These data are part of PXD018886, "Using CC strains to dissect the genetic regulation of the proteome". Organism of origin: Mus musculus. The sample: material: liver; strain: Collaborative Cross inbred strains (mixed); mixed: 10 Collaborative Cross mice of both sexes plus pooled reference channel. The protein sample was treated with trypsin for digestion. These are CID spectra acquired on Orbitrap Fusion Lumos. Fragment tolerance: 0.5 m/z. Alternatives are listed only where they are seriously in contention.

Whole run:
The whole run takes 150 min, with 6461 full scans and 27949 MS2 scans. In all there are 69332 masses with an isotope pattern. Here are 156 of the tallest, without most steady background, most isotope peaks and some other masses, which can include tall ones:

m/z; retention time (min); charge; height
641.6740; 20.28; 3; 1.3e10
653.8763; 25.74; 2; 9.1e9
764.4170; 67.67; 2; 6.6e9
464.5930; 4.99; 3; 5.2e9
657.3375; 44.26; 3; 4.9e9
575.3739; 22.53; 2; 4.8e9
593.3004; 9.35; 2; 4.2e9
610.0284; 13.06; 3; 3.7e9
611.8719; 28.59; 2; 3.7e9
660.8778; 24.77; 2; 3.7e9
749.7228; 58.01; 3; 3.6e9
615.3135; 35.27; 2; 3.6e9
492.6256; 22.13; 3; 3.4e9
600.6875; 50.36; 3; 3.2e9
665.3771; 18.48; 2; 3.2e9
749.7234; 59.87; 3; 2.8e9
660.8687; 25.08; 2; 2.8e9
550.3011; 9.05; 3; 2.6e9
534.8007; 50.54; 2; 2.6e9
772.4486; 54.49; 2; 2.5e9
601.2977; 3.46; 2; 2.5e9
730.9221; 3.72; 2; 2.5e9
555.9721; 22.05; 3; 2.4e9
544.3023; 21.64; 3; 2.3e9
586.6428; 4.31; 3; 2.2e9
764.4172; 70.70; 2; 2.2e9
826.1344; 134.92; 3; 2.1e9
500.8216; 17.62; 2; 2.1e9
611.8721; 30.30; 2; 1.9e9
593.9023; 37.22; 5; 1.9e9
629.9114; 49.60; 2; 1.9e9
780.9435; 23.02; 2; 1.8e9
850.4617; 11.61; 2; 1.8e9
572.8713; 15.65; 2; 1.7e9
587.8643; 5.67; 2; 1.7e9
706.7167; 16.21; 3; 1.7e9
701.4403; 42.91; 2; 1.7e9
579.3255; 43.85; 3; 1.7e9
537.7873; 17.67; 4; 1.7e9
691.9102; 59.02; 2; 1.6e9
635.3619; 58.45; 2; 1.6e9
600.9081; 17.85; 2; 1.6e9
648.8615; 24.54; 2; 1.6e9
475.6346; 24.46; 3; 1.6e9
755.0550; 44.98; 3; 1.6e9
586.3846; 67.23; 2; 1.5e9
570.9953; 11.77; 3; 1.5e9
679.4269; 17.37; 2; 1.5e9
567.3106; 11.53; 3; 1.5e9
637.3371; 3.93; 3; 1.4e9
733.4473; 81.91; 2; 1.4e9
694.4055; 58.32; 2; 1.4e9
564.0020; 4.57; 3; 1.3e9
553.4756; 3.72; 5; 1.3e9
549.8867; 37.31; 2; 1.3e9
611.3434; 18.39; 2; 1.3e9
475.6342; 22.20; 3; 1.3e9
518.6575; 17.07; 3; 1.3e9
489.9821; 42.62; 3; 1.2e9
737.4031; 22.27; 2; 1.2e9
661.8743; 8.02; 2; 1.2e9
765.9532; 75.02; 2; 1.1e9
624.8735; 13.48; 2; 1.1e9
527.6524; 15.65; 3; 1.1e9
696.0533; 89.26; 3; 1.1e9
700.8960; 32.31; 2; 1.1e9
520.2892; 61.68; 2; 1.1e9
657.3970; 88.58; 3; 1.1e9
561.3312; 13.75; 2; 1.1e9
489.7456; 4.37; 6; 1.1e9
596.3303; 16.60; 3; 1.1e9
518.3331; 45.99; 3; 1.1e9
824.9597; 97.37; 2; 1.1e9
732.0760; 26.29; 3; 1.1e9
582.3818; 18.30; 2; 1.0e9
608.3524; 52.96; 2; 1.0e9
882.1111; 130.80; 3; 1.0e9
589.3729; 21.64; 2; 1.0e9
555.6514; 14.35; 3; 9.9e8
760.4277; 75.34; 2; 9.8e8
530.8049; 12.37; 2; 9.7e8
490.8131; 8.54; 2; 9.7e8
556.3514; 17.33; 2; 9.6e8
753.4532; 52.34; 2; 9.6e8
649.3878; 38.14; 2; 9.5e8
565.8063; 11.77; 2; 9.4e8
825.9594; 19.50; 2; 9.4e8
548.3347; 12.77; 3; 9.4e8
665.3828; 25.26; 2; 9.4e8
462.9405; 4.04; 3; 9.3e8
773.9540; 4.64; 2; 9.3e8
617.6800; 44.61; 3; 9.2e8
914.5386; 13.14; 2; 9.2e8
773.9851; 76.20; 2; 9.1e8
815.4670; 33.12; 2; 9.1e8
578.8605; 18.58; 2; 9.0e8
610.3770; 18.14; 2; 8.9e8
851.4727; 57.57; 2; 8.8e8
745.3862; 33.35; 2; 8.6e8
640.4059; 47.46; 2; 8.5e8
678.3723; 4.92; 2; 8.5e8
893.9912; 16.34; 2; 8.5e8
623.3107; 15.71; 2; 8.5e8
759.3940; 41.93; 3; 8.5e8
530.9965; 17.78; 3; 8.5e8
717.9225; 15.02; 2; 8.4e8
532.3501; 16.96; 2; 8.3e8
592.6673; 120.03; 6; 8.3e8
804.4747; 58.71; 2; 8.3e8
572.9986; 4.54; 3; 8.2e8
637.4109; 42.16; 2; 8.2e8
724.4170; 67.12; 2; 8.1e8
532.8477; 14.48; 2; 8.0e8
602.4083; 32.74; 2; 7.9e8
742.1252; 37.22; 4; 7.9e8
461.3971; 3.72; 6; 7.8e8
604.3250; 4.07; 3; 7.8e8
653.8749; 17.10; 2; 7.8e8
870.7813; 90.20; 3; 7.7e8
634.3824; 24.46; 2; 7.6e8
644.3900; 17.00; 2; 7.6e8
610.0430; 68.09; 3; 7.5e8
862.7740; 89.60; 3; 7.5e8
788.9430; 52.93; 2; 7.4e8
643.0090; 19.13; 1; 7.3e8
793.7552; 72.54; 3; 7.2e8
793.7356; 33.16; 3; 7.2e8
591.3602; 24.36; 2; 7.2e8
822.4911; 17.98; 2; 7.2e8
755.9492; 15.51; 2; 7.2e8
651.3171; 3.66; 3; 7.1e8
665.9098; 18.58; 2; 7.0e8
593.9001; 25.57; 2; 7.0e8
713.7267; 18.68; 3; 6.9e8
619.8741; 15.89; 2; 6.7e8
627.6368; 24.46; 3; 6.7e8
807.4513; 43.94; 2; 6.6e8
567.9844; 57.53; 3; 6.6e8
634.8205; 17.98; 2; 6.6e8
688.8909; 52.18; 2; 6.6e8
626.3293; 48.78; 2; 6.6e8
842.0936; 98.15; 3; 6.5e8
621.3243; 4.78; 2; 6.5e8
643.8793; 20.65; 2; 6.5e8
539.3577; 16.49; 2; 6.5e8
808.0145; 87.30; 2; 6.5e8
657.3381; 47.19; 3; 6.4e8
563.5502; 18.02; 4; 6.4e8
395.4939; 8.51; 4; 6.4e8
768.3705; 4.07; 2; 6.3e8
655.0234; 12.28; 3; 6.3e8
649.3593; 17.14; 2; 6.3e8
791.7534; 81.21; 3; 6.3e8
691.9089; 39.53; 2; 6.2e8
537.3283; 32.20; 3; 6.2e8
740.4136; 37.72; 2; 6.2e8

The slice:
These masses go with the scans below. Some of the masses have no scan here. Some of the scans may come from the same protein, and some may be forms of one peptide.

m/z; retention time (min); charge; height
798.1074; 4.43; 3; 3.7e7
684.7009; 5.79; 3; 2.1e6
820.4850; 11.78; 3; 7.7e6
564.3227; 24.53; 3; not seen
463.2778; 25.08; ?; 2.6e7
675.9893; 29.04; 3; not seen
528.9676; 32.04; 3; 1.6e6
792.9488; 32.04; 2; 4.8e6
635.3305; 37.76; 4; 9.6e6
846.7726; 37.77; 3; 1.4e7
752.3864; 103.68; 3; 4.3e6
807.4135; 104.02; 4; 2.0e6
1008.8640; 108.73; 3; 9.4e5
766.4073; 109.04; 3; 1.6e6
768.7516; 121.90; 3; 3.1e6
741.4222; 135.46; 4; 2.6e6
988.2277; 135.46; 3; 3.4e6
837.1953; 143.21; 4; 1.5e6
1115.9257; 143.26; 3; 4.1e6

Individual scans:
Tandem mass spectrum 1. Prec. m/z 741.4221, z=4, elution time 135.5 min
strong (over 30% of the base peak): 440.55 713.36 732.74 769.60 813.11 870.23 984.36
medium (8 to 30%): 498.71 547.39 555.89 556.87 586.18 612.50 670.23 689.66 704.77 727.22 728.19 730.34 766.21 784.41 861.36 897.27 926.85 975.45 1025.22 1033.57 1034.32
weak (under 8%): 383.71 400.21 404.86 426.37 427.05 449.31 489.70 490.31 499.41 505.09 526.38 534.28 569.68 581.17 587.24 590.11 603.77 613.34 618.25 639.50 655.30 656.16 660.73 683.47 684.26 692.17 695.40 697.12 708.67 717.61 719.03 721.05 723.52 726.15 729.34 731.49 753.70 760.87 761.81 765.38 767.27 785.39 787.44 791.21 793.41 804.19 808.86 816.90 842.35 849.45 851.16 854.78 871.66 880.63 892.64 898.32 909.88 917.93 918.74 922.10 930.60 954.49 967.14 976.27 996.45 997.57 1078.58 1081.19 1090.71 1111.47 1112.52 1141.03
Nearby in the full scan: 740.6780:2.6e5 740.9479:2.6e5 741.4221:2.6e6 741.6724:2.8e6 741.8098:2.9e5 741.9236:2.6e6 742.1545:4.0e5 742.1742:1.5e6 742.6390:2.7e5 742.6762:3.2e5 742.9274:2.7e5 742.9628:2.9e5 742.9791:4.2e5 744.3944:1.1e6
What each peak is: 440.55 y5^2, 769.60 y11^2, 813.11 y12^2 +S, 870.23 y13^2 +N, 926.85 y14^2 +I, 984.36 y15^2 +D, 689.66 y16^3 +V, 727.22 y17^3 +L, 400.21 b2 +[TMT6plex]-AV, 586.18 b3 +W, 683.47 b4 +P, 784.41 b5 +T, 713.36 b11^2, 1033.57 y16^2 or b17-18^2, 587.24 b3 M+1, 785.39 b5 M+1
Assignment: [TMT6plex]-AVWPTLVDINSLDSLTEAYK[TMT6plex]LR (99%)
Protein: Peroxisomal acyl-coenzyme A oxidase 1 (Acox1, Q9R0H0)

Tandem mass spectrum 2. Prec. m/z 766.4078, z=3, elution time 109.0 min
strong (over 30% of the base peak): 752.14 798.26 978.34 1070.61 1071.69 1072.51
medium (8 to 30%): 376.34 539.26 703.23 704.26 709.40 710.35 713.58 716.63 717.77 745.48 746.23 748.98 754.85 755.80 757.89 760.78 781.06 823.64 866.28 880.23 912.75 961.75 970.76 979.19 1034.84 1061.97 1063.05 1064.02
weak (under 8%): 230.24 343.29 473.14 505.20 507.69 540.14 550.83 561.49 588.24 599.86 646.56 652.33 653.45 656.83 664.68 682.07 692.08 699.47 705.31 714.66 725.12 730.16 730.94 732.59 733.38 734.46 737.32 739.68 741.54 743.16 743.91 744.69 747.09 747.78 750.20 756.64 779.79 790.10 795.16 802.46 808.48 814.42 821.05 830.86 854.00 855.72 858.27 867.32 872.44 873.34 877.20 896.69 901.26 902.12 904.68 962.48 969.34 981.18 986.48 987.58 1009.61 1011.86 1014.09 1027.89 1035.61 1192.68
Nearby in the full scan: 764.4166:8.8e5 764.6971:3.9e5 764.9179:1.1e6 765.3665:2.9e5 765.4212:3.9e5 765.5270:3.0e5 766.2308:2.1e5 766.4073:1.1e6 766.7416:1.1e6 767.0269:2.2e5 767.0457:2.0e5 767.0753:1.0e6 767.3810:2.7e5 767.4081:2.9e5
What each peak is: nothing assigned
Assignment: none found

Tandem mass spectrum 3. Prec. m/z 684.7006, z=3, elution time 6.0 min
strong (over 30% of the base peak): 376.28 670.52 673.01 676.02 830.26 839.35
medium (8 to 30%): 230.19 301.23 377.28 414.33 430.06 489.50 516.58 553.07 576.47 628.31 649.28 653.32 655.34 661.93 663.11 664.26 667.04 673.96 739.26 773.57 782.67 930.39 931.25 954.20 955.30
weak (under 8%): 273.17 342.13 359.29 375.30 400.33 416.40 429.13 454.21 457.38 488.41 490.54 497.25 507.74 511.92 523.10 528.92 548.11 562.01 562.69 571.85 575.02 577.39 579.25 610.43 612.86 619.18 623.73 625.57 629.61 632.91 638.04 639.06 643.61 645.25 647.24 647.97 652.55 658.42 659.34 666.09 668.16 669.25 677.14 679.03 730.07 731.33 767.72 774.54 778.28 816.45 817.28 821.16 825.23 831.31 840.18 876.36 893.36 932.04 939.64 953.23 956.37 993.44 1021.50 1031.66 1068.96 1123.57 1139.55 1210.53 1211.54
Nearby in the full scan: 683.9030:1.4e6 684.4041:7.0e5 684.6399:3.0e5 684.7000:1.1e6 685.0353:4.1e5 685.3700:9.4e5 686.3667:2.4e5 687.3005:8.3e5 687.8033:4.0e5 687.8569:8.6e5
What each peak is: 376.28 y1 +K[TMT6plex], 489.50 y2 +I, 576.47 y3 +S, 1021.50 y7, 562.01 y8^2 +T, 661.93 y10^2 +SI, 930.39 b7, 1031.66 b8 +T, 516.58 b8^2, 739.26 b12^2, 782.67 b13^2 +S, 839.35 b14^2 +I, 553.07 y8-18^2, 773.57 b13-18^2, 830.26 b14-18^2, 301.23 a1, 416.40 a2, 377.28 y1 M+1, 490.54 y2 M+1, 577.39 y3 M+1, 931.25 b7 M+1
Assignment: [TMT6plex]-VDSQASITQDSDSIK[TMT6plex] (98%)
Protein: Nipped-B-like protein (Nipbl, Q6KCD5)

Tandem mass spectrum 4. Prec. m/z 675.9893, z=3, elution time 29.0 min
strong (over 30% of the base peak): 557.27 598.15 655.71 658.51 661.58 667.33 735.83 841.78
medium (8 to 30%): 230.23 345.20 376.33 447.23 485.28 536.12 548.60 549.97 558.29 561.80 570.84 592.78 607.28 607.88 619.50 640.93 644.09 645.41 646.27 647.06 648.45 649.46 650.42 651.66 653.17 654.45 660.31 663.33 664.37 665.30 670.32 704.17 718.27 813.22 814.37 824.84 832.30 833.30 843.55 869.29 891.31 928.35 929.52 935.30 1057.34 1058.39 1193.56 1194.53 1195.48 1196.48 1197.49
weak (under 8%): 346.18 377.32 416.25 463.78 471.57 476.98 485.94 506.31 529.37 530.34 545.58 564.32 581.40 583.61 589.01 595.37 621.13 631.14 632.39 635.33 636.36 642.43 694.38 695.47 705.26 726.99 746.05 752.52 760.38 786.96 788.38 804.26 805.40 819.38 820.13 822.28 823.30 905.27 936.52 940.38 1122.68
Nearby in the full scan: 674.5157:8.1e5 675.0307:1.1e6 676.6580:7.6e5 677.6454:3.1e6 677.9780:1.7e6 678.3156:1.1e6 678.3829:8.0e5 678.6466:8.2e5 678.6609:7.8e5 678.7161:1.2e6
What each peak is: 928.35 y7, 1057.34 y8 +E, 1194.53 y9 +H, 661.58 y10^2 +Q, 735.83 y11^2 +F, 841.78 y13^2 +PD, 345.20 b1 +[TMT6plex]-D, 557.27 b3 +PD, 832.30 b5 +FQ, 485.28 b6^2 +H, 549.97 b7^2 +E, 607.28 b8^2 +D, 819.38 b11^2 +YNF, 632.39 y5-18, 598.15 y9^2 or b8-18^2, 558.29 b3 M+1, 1195.48 y9 M+1
Assignment: [TMT6plex]-DPDFQHEDYNFLTR (99%)
Protein: Peroxisomal acyl-coenzyme A oxidase 1 (Acox1, Q9R0H0)

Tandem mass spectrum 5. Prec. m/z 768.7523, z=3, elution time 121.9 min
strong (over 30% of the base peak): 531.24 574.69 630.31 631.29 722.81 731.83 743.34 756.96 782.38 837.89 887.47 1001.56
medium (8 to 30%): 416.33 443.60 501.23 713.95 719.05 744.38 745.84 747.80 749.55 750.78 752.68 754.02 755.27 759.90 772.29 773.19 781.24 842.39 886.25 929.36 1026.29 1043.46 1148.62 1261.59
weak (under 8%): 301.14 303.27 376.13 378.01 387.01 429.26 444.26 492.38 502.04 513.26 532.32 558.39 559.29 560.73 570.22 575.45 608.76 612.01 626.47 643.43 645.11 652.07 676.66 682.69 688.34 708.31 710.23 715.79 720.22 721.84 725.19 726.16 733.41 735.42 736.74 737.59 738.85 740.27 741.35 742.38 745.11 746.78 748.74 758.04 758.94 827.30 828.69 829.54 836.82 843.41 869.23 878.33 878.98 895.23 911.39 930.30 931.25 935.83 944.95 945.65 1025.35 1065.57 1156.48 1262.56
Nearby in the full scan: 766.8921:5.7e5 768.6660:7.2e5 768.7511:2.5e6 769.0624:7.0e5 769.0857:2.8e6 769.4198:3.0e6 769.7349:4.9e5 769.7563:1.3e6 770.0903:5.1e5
What each peak is: 416.33 y3 +LQR, 531.24 y4 +D, 630.31 y5 +V, 743.34 y6 +I, 842.39 y7 +V, 929.36 y8 +S, 1043.46 y9 +N, 1156.48 y10 +L, 301.14 b1 +[TMT6plex]-A, 429.26 b2 +Q, 645.11 b4 +ES, 886.25 b6 +QI, 443.60 b6^2, 501.23 b7^2 +D, 1148.62 b8 +F, 574.69 b8^2, 1261.59 b9 +L, 731.83 b11^2 +NS, 781.24 b12^2 +V, 837.89 b13^2 +I, 887.47 b14^2 +V, 911.39 y8-18, 755.27 b5-18, 722.81 b11-18^2, 772.29 b12-18^2, 1001.56 b16^2 or b7, 532.32 y4 M+1, 744.38 y6 M+1, 843.41 y7 M+1, 930.30 y8 M+1, 1262.56 b9 M+1
Assignment: [TMT6plex]-AQESQIDFLNSVIVDLQR (99%)
Protein: CAP-Gly domain-containing linker protein 1 (Clip1, Q922J3)

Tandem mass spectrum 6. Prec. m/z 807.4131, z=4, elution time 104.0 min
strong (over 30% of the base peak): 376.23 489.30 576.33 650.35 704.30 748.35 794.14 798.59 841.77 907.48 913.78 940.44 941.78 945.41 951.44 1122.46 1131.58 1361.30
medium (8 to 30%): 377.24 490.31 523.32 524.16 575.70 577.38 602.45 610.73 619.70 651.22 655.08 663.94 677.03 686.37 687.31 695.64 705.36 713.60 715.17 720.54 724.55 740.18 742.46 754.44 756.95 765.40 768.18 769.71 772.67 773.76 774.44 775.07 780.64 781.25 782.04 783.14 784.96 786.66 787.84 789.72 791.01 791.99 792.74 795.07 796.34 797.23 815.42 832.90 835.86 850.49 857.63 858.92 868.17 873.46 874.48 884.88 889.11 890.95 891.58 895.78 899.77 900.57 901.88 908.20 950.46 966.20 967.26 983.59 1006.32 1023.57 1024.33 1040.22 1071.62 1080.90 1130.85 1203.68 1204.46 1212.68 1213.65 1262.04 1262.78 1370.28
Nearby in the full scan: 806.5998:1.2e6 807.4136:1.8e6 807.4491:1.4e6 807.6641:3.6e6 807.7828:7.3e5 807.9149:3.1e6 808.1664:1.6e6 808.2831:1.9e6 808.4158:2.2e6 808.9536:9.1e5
What each peak is: 376.23 y1 +K[TMT6plex], 489.30 y2 +L, 576.33 y3 +S, 704.30 y4 +Q, 857.63 y13^2, 765.40 b6, 619.70 b11^2, 850.49 b16^2, 899.77 b17^2 +V, 950.46 b18^2 +T, 1212.68 b22^2, 1262.04 b23^2 +V, 686.37 y4-18, 748.35 b14-18^2 or b6-17, 951.44 b8 or y15^2, 377.24 y1 M+1, 490.31 y2 M+1, 577.38 y3 M+1, 705.36 y4 M+1
Assignment: QELEQHSVDTASTSDAVTFITYVQSLK[TMT6plex] (99%)
Protein: Cytoplasmic dynein 1 heavy chain 1 (Dync1h1, Q9JHU4)

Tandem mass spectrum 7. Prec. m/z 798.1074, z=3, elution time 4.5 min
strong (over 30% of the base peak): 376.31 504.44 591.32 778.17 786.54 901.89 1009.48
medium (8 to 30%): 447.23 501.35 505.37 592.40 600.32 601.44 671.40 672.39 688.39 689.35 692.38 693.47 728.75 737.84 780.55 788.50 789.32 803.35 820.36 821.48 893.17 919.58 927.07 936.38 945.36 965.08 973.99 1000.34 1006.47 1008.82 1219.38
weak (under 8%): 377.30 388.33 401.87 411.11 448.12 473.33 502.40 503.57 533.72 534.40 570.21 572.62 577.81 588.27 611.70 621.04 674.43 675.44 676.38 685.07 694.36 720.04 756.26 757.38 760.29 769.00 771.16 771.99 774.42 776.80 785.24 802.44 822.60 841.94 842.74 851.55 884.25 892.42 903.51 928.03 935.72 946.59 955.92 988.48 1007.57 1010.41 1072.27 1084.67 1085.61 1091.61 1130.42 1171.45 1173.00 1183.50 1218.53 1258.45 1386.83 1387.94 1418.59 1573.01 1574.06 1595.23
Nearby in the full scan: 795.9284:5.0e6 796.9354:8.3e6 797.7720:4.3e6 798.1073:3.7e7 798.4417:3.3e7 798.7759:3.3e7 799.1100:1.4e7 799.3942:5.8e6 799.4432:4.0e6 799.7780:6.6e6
What each peak is: 376.31 y1 +K[TMT6plex], 447.23 y2 +A, 504.44 y3 +G, 591.32 y4 +S, 692.38 y5 +T, 820.36 y6 +Q, 919.58 y7 +V, 1006.47 y8 +S, 388.33 b2 +[TMT6plex]-AS, 501.35 b3 +L, 600.32 b4 +V, 671.40 b5 +A, 1084.67 b9, 1386.83 b12 +SSQ, 737.84 b13^2 +S, 1573.01 b14 +V, 786.54 b14^2, 901.89 b16^2 +QT, 945.36 b17^2 +S, 973.99 b18^2 +G, 1009.48 b19^2 +A, 674.43 y5-18, 802.44 y6-18, 803.35 y6-17, 788.50 y14-18^2, 778.17 b14-18^2, 473.33 a3, 377.30 y1 M+1, 448.12 y2 M+1, 502.40 b3 M+1, 505.37 y3 M+1, 592.40 y4 M+1, 601.44 b4 M+1, 672.39 b5 M+1, 1007.57 y8 M+1, 1387.94 b12 M+1, 1574.06 b14 M+1
Assignment: [TMT6plex]-ASLVAQPSTSSQSVQTSGAK[TMT6plex] (99%)
Protein: SAYSvFN domain-containing protein 1 (Saysd1, Q8K190)

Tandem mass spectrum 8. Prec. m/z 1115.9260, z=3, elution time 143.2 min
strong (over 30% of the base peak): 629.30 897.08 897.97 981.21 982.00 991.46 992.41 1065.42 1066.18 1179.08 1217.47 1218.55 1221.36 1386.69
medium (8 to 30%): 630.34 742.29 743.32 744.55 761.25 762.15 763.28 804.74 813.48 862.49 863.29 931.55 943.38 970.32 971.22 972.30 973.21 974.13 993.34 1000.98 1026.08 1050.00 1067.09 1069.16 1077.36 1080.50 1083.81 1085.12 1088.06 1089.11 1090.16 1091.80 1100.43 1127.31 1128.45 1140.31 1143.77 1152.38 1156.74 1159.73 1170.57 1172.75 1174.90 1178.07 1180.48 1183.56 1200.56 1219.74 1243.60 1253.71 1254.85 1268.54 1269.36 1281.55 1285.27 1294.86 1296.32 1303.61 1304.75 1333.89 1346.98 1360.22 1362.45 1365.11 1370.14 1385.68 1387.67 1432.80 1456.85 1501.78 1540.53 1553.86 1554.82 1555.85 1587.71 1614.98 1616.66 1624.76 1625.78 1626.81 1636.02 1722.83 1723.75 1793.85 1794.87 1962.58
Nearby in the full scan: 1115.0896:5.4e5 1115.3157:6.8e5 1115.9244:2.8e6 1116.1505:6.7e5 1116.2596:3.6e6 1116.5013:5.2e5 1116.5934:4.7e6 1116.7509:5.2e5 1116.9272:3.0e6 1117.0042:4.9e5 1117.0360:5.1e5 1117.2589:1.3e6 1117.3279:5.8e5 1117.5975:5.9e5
What each peak is: 629.30 y6, 1624.76 y14, 897.08 y16^2 +PA, 981.21 y18^2 +PA, 1065.42 y20^2 +PA, 1178.07 y22^2 +PE, 862.49 b6, 991.46 b7 +E, 1217.47 b9 +PE, 1385.68 b11 +PA, 630.34 y6 M+1, 1625.78 y14 M+1
Assignment: [TMT6plex]-EFLAATEPEPAPAPAPEEWLDILGNGLLR (90%)
Protein: Peptidyl-prolyl cis-trans isomerase FKBP8 (Fkbp8, O35465)

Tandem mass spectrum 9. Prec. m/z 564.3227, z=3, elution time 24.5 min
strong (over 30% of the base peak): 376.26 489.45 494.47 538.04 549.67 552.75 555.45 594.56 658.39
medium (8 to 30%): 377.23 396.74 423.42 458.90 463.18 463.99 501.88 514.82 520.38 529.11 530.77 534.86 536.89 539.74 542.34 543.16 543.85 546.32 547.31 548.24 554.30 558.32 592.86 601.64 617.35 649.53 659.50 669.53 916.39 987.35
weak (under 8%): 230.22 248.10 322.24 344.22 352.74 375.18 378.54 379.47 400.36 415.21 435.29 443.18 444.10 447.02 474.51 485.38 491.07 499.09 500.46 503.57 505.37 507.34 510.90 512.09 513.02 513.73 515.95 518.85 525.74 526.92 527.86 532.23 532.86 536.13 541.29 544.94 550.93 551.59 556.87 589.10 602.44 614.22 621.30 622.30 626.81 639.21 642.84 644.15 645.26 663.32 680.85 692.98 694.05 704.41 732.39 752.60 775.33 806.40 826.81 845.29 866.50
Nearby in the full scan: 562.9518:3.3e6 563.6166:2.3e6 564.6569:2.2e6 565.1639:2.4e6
What each peak is: 376.26 y1 +K[TMT6plex], 489.45 y2 +L, 617.35 y3 +Q, 594.56 y9^2, 732.39 b4, 423.42 b5^2 +L, 916.39 b6 +A, 458.90 b6^2, 987.35 b7 +A, 494.47 b7^2, 538.04 b8^2 +S, 658.39 b10^2 +QL, 592.86 b9-18^2, 649.53 b10-18^2, 558.32 prec-18^3, 377.23 y1 M+1
Assignment: [TMT6plex]-C[Carbamidomethyl]LN[Deamidated]NLAASQLK[TMT6plex] (70%) or [TMT6plex]-C[Carbamidomethyl]LNN[Deamidated]LAASQLK[TMT6plex] (30%)
Protein: Peptidyl-prolyl cis-trans isomerase FKBP8 (Fkbp8, O35465)

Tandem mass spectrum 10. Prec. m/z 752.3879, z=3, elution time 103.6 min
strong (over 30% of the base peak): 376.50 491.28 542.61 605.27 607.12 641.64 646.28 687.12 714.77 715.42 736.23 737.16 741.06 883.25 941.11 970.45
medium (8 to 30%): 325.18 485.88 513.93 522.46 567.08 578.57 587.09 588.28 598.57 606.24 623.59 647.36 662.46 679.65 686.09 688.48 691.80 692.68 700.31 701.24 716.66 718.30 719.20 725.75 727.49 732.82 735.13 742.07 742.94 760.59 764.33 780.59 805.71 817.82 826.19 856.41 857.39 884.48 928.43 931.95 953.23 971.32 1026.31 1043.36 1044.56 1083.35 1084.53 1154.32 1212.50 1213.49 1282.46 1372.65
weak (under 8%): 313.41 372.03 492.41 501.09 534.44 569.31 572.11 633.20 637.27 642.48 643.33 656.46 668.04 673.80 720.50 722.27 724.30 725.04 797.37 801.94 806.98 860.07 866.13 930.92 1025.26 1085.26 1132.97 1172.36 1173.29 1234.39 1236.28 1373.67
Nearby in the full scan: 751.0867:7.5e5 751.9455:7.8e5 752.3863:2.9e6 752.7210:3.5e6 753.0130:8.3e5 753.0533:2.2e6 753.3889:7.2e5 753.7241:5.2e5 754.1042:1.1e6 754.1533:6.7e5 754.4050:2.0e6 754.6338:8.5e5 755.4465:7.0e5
What each peak is: 491.28 y2 +DK[TMT6plex], 605.27 y3 +N, 736.23 y4 +M, 883.25 y5 +F, 1043.36 y6 +C[Carbamidomethyl], 1172.36 y7 +E, 643.33 y8^2 +I, 700.31 y9^2 +N, 805.71 y11^2 +PL, 646.28 b4, 856.41 b6 +PL, 970.45 b7 +N, 485.88 b7^2, 1083.35 b8 +I, 542.61 b8^2, 1212.50 b9 +E, 607.12 b9^2, 1372.65 b10 +C[Carbamidomethyl], 687.12 b10^2, 760.59 b11^2 +F, 826.19 b12^2 +M, 588.28 y3-17, 718.30 y4-18, 719.20 y4-17, 1026.31 y6-17, 587.09 y7^2 or y3-18, 492.41 y2 M+1, 606.24 y3 M+1, 647.36 b4 M+1, 857.39 b6 M+1, 971.32 b7 M+1, 1084.53 b8 M+1, 1213.49 b9 M+1, 1373.67 b10 M+1
Assignment: [TMT6plex]-STDLPLNIEC[Carbamidomethyl]FMNDK[TMT6plex] (99%)
Protein: Heat shock protein 105 kDa (Hsph1, Q61699)

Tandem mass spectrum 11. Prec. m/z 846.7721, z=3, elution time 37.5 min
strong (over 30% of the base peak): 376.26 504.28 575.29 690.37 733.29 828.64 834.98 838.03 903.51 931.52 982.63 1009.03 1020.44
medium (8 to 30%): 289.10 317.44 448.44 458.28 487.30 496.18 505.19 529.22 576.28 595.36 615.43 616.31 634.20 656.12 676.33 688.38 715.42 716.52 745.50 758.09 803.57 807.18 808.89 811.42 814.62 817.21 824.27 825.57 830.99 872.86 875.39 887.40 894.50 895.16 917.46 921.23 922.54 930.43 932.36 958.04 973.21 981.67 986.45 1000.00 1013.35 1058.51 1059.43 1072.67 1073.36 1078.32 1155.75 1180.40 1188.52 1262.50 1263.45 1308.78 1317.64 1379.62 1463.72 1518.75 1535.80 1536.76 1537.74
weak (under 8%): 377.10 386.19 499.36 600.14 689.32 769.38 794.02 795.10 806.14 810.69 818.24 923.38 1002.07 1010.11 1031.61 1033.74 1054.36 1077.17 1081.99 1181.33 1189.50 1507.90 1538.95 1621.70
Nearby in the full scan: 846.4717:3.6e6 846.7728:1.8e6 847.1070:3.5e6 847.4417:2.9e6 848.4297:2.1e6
What each peak is: 376.26 y1 +K[TMT6plex], 504.28 y2 +Q, 575.29 y3 +A, 676.33 y4 +T, 733.29 y5 +G, 917.46 y7 +AL, 1031.61 y8 +N, 1518.75 y12, 529.22 b3 +[TMT6plex]-PSD, 600.14 b4 +A, 921.23 b7 +GTY, 1020.44 b8 +V, 1180.40 b9 +C[Carbamidomethyl], 1379.62 b11 +QA, 690.37 b11^2, 1621.70 b13 +QN, 811.42 b13^2, 903.51 b15^2 +AL, 982.63 b17^2 +GT, 1081.99 b19^2 +AQ, 487.30 y2-17, 715.42 y5-18, 745.50 b12-18^2, 838.03 b14-18^2, 894.50 b15-18^2, 1009.03 b18-18^2, 386.19 a2, 377.10 y1 M+1, 505.19 y2 M+1, 576.28 y3 M+1, 716.52 y5-18 M+1, 1181.33 b9 M+1
Assignment: [TMT6plex]-PSDAGTYVC[Carbamidomethyl]QAQNALGTAQK[TMT6plex] (99%)
Protein: Basement membrane-specific heparan sulfate proteoglycan core protein (Hspg2, Q05793)

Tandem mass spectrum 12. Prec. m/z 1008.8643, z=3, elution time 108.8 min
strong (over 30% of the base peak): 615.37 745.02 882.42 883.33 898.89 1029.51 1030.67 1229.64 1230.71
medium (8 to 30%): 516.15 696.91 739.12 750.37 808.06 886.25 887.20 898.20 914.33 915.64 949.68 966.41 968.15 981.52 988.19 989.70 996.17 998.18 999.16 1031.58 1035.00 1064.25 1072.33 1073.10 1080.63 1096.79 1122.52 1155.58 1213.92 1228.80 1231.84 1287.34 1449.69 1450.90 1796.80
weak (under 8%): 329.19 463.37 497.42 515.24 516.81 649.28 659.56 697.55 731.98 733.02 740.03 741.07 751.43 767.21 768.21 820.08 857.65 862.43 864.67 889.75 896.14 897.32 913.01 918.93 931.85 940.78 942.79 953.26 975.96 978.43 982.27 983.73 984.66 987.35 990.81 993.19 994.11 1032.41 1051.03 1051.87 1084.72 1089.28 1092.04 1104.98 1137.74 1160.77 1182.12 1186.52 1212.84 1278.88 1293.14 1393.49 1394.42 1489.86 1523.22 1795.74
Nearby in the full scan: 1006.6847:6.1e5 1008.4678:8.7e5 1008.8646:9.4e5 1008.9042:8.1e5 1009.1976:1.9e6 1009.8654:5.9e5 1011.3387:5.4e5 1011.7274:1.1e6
What each peak is: 463.37 y2 +SK[TMT6plex], 649.28 y3 +W, 750.37 y4 +T, 516.15 y7^2 +PAI, 1229.64 y9 +PT, 615.37 y9^2, 696.91 y10^2 +Y, 1449.69 y11 +G, 949.68 y15^2, 329.19 b1 +[TMT6plex]-V, 497.42 b3 +PA, 882.42 b8, 1029.51 b9 +F, 745.02 b13^2, 1795.74 b16 +SGY, 898.89 b16^2, 808.06 b15-18^2, 1072.33 y17^2 or b20-18^2, 751.43 y4 M+1, 1030.67 b9 M+1, 1230.71 y9 M+1
Assignment: [TMT6plex]-VPAGSAAVFPC[Carbamidomethyl]MASGYPTPAITWSK[TMT6plex] (99%)
Protein: Basement membrane-specific heparan sulfate proteoglycan core protein (Hspg2, Q05793)

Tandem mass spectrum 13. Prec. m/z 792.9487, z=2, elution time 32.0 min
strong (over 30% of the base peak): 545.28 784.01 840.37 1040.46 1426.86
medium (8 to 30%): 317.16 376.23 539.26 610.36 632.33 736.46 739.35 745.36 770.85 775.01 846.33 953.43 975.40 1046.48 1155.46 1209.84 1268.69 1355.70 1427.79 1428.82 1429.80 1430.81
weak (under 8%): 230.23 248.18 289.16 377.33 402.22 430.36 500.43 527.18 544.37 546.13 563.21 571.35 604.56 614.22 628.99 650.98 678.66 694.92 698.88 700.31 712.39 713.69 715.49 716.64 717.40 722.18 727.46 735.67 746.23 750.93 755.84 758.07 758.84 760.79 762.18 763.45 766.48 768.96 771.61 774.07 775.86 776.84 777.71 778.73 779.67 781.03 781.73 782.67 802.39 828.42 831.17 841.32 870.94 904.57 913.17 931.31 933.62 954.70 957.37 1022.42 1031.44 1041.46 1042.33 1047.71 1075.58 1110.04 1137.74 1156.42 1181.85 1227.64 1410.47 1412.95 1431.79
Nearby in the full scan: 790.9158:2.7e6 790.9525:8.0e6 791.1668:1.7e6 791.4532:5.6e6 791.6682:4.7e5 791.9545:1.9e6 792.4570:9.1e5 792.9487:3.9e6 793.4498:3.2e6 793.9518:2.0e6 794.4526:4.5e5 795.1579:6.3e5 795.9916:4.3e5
What each peak is: 376.23 y1 +K[TMT6plex], 539.26 y2 +Y, 610.36 y3 +A, 739.35 y4 +E, 840.37 y5 +T, 953.43 y6 +L, 1040.46 y7 +S, 1155.46 y8 +D, 1268.69 y9 +L, 317.16 b1 +[TMT6plex]-S, 430.36 b2 +L, 545.28 b3 +D, 632.33 b4 +S, 745.36 b5 +L, 846.33 b6 +T, 975.40 b7 +E, 1046.48 b8 +A, 1022.42 y7-18, 527.18 b3-18, 614.22 b4-18, 828.42 b6-18, 957.37 b7-18, 289.16 a1, 402.22 a2, 717.40 a5, 784.01 prec-18^2, 377.33 y1 M+1, 546.13 b3 M+1, 746.23 b5 M+1, 841.32 y5 M+1, 1041.46 y7 M+1, 1156.42 y8 M+1
Assignment: [TMT6plex]-SLDSLTEAYK[TMT6plex] (99%)
Protein: Peroxisomal acyl-coenzyme A oxidase 1 (Acox1, Q9R0H0)

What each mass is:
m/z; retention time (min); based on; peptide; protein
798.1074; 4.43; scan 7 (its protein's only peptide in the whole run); [TMT6plex]-ASLVAQPSTSSQSVQTSGAK[TMT6plex]; Saysd1 (rests on one peptide)
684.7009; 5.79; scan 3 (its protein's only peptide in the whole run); [TMT6plex]-VDSQASITQDSDSIK[TMT6plex]; Nipbl (rests on one peptide)
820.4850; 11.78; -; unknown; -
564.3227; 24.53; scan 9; [TMT6plex]-C[Carbamidomethyl]LN[Deamidated]NLAASQLK[TMT6plex] (site uncertain); Fkbp8
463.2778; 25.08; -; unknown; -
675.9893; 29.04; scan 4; [TMT6plex]-DPDFQHEDYNFLTR; Acox1
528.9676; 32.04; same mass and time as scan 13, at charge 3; [TMT6plex]-SLDSLTEAYK[TMT6plex]; Acox1
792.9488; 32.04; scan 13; [TMT6plex]-SLDSLTEAYK[TMT6plex]; Acox1
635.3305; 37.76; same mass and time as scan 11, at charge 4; [TMT6plex]-PSDAGTYVC[Carbamidomethyl]QAQNALGTAQK[TMT6plex]; Hspg2
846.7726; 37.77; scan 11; [TMT6plex]-PSDAGTYVC[Carbamidomethyl]QAQNALGTAQK[TMT6plex]; Hspg2
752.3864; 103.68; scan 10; [TMT6plex]-STDLPLNIEC[Carbamidomethyl]FMNDK[TMT6plex]; Hsph1
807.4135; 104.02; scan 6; QELEQHSVDTASTSDAVTFITYVQSLK[TMT6plex]; Dync1h1
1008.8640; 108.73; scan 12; [TMT6plex]-VPAGSAAVFPC[Carbamidomethyl]MASGYPTPAITWSK[TMT6plex]; Hspg2
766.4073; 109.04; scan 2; unknown; -
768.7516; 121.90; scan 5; [TMT6plex]-AQESQIDFLNSVIVDLQR; Clip1
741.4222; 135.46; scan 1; [TMT6plex]-AVWPTLVDINSLDSLTEAYK[TMT6plex]LR; Acox1
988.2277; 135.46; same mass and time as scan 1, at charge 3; [TMT6plex]-AVWPTLVDINSLDSLTEAYK[TMT6plex]LR; Acox1
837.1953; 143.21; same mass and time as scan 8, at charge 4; [TMT6plex]-EFLAATEPEPAPAPAPEEWLDILGNGLLR; Fkbp8
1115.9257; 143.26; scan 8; [TMT6plex]-EFLAATEPEPAPAPAPEEWLDILGNGLLR; Fkbp8

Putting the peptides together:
- Scans 1, 4 and 13: 3 peptides of Peroxisomal acyl-coenzyme A oxidase 1 (Acox1, Q9R0H0). These scans cover residues 43-56 and 469-490 of its 661 residues.
- Scans 8 and 9: 2 peptides of Peptidyl-prolyl cis-trans isomerase FKBP8 (Fkbp8, O35465). These scans cover residues 65-93 and 264-274 of its 402 residues.
- Scans 11 and 12: 2 peptides of Basement membrane-specific heparan sulfate proteoglycan core protein (Hspg2, Q05793). These scans cover residues 2498-2517 and 2907-2931 of its 3707 residues.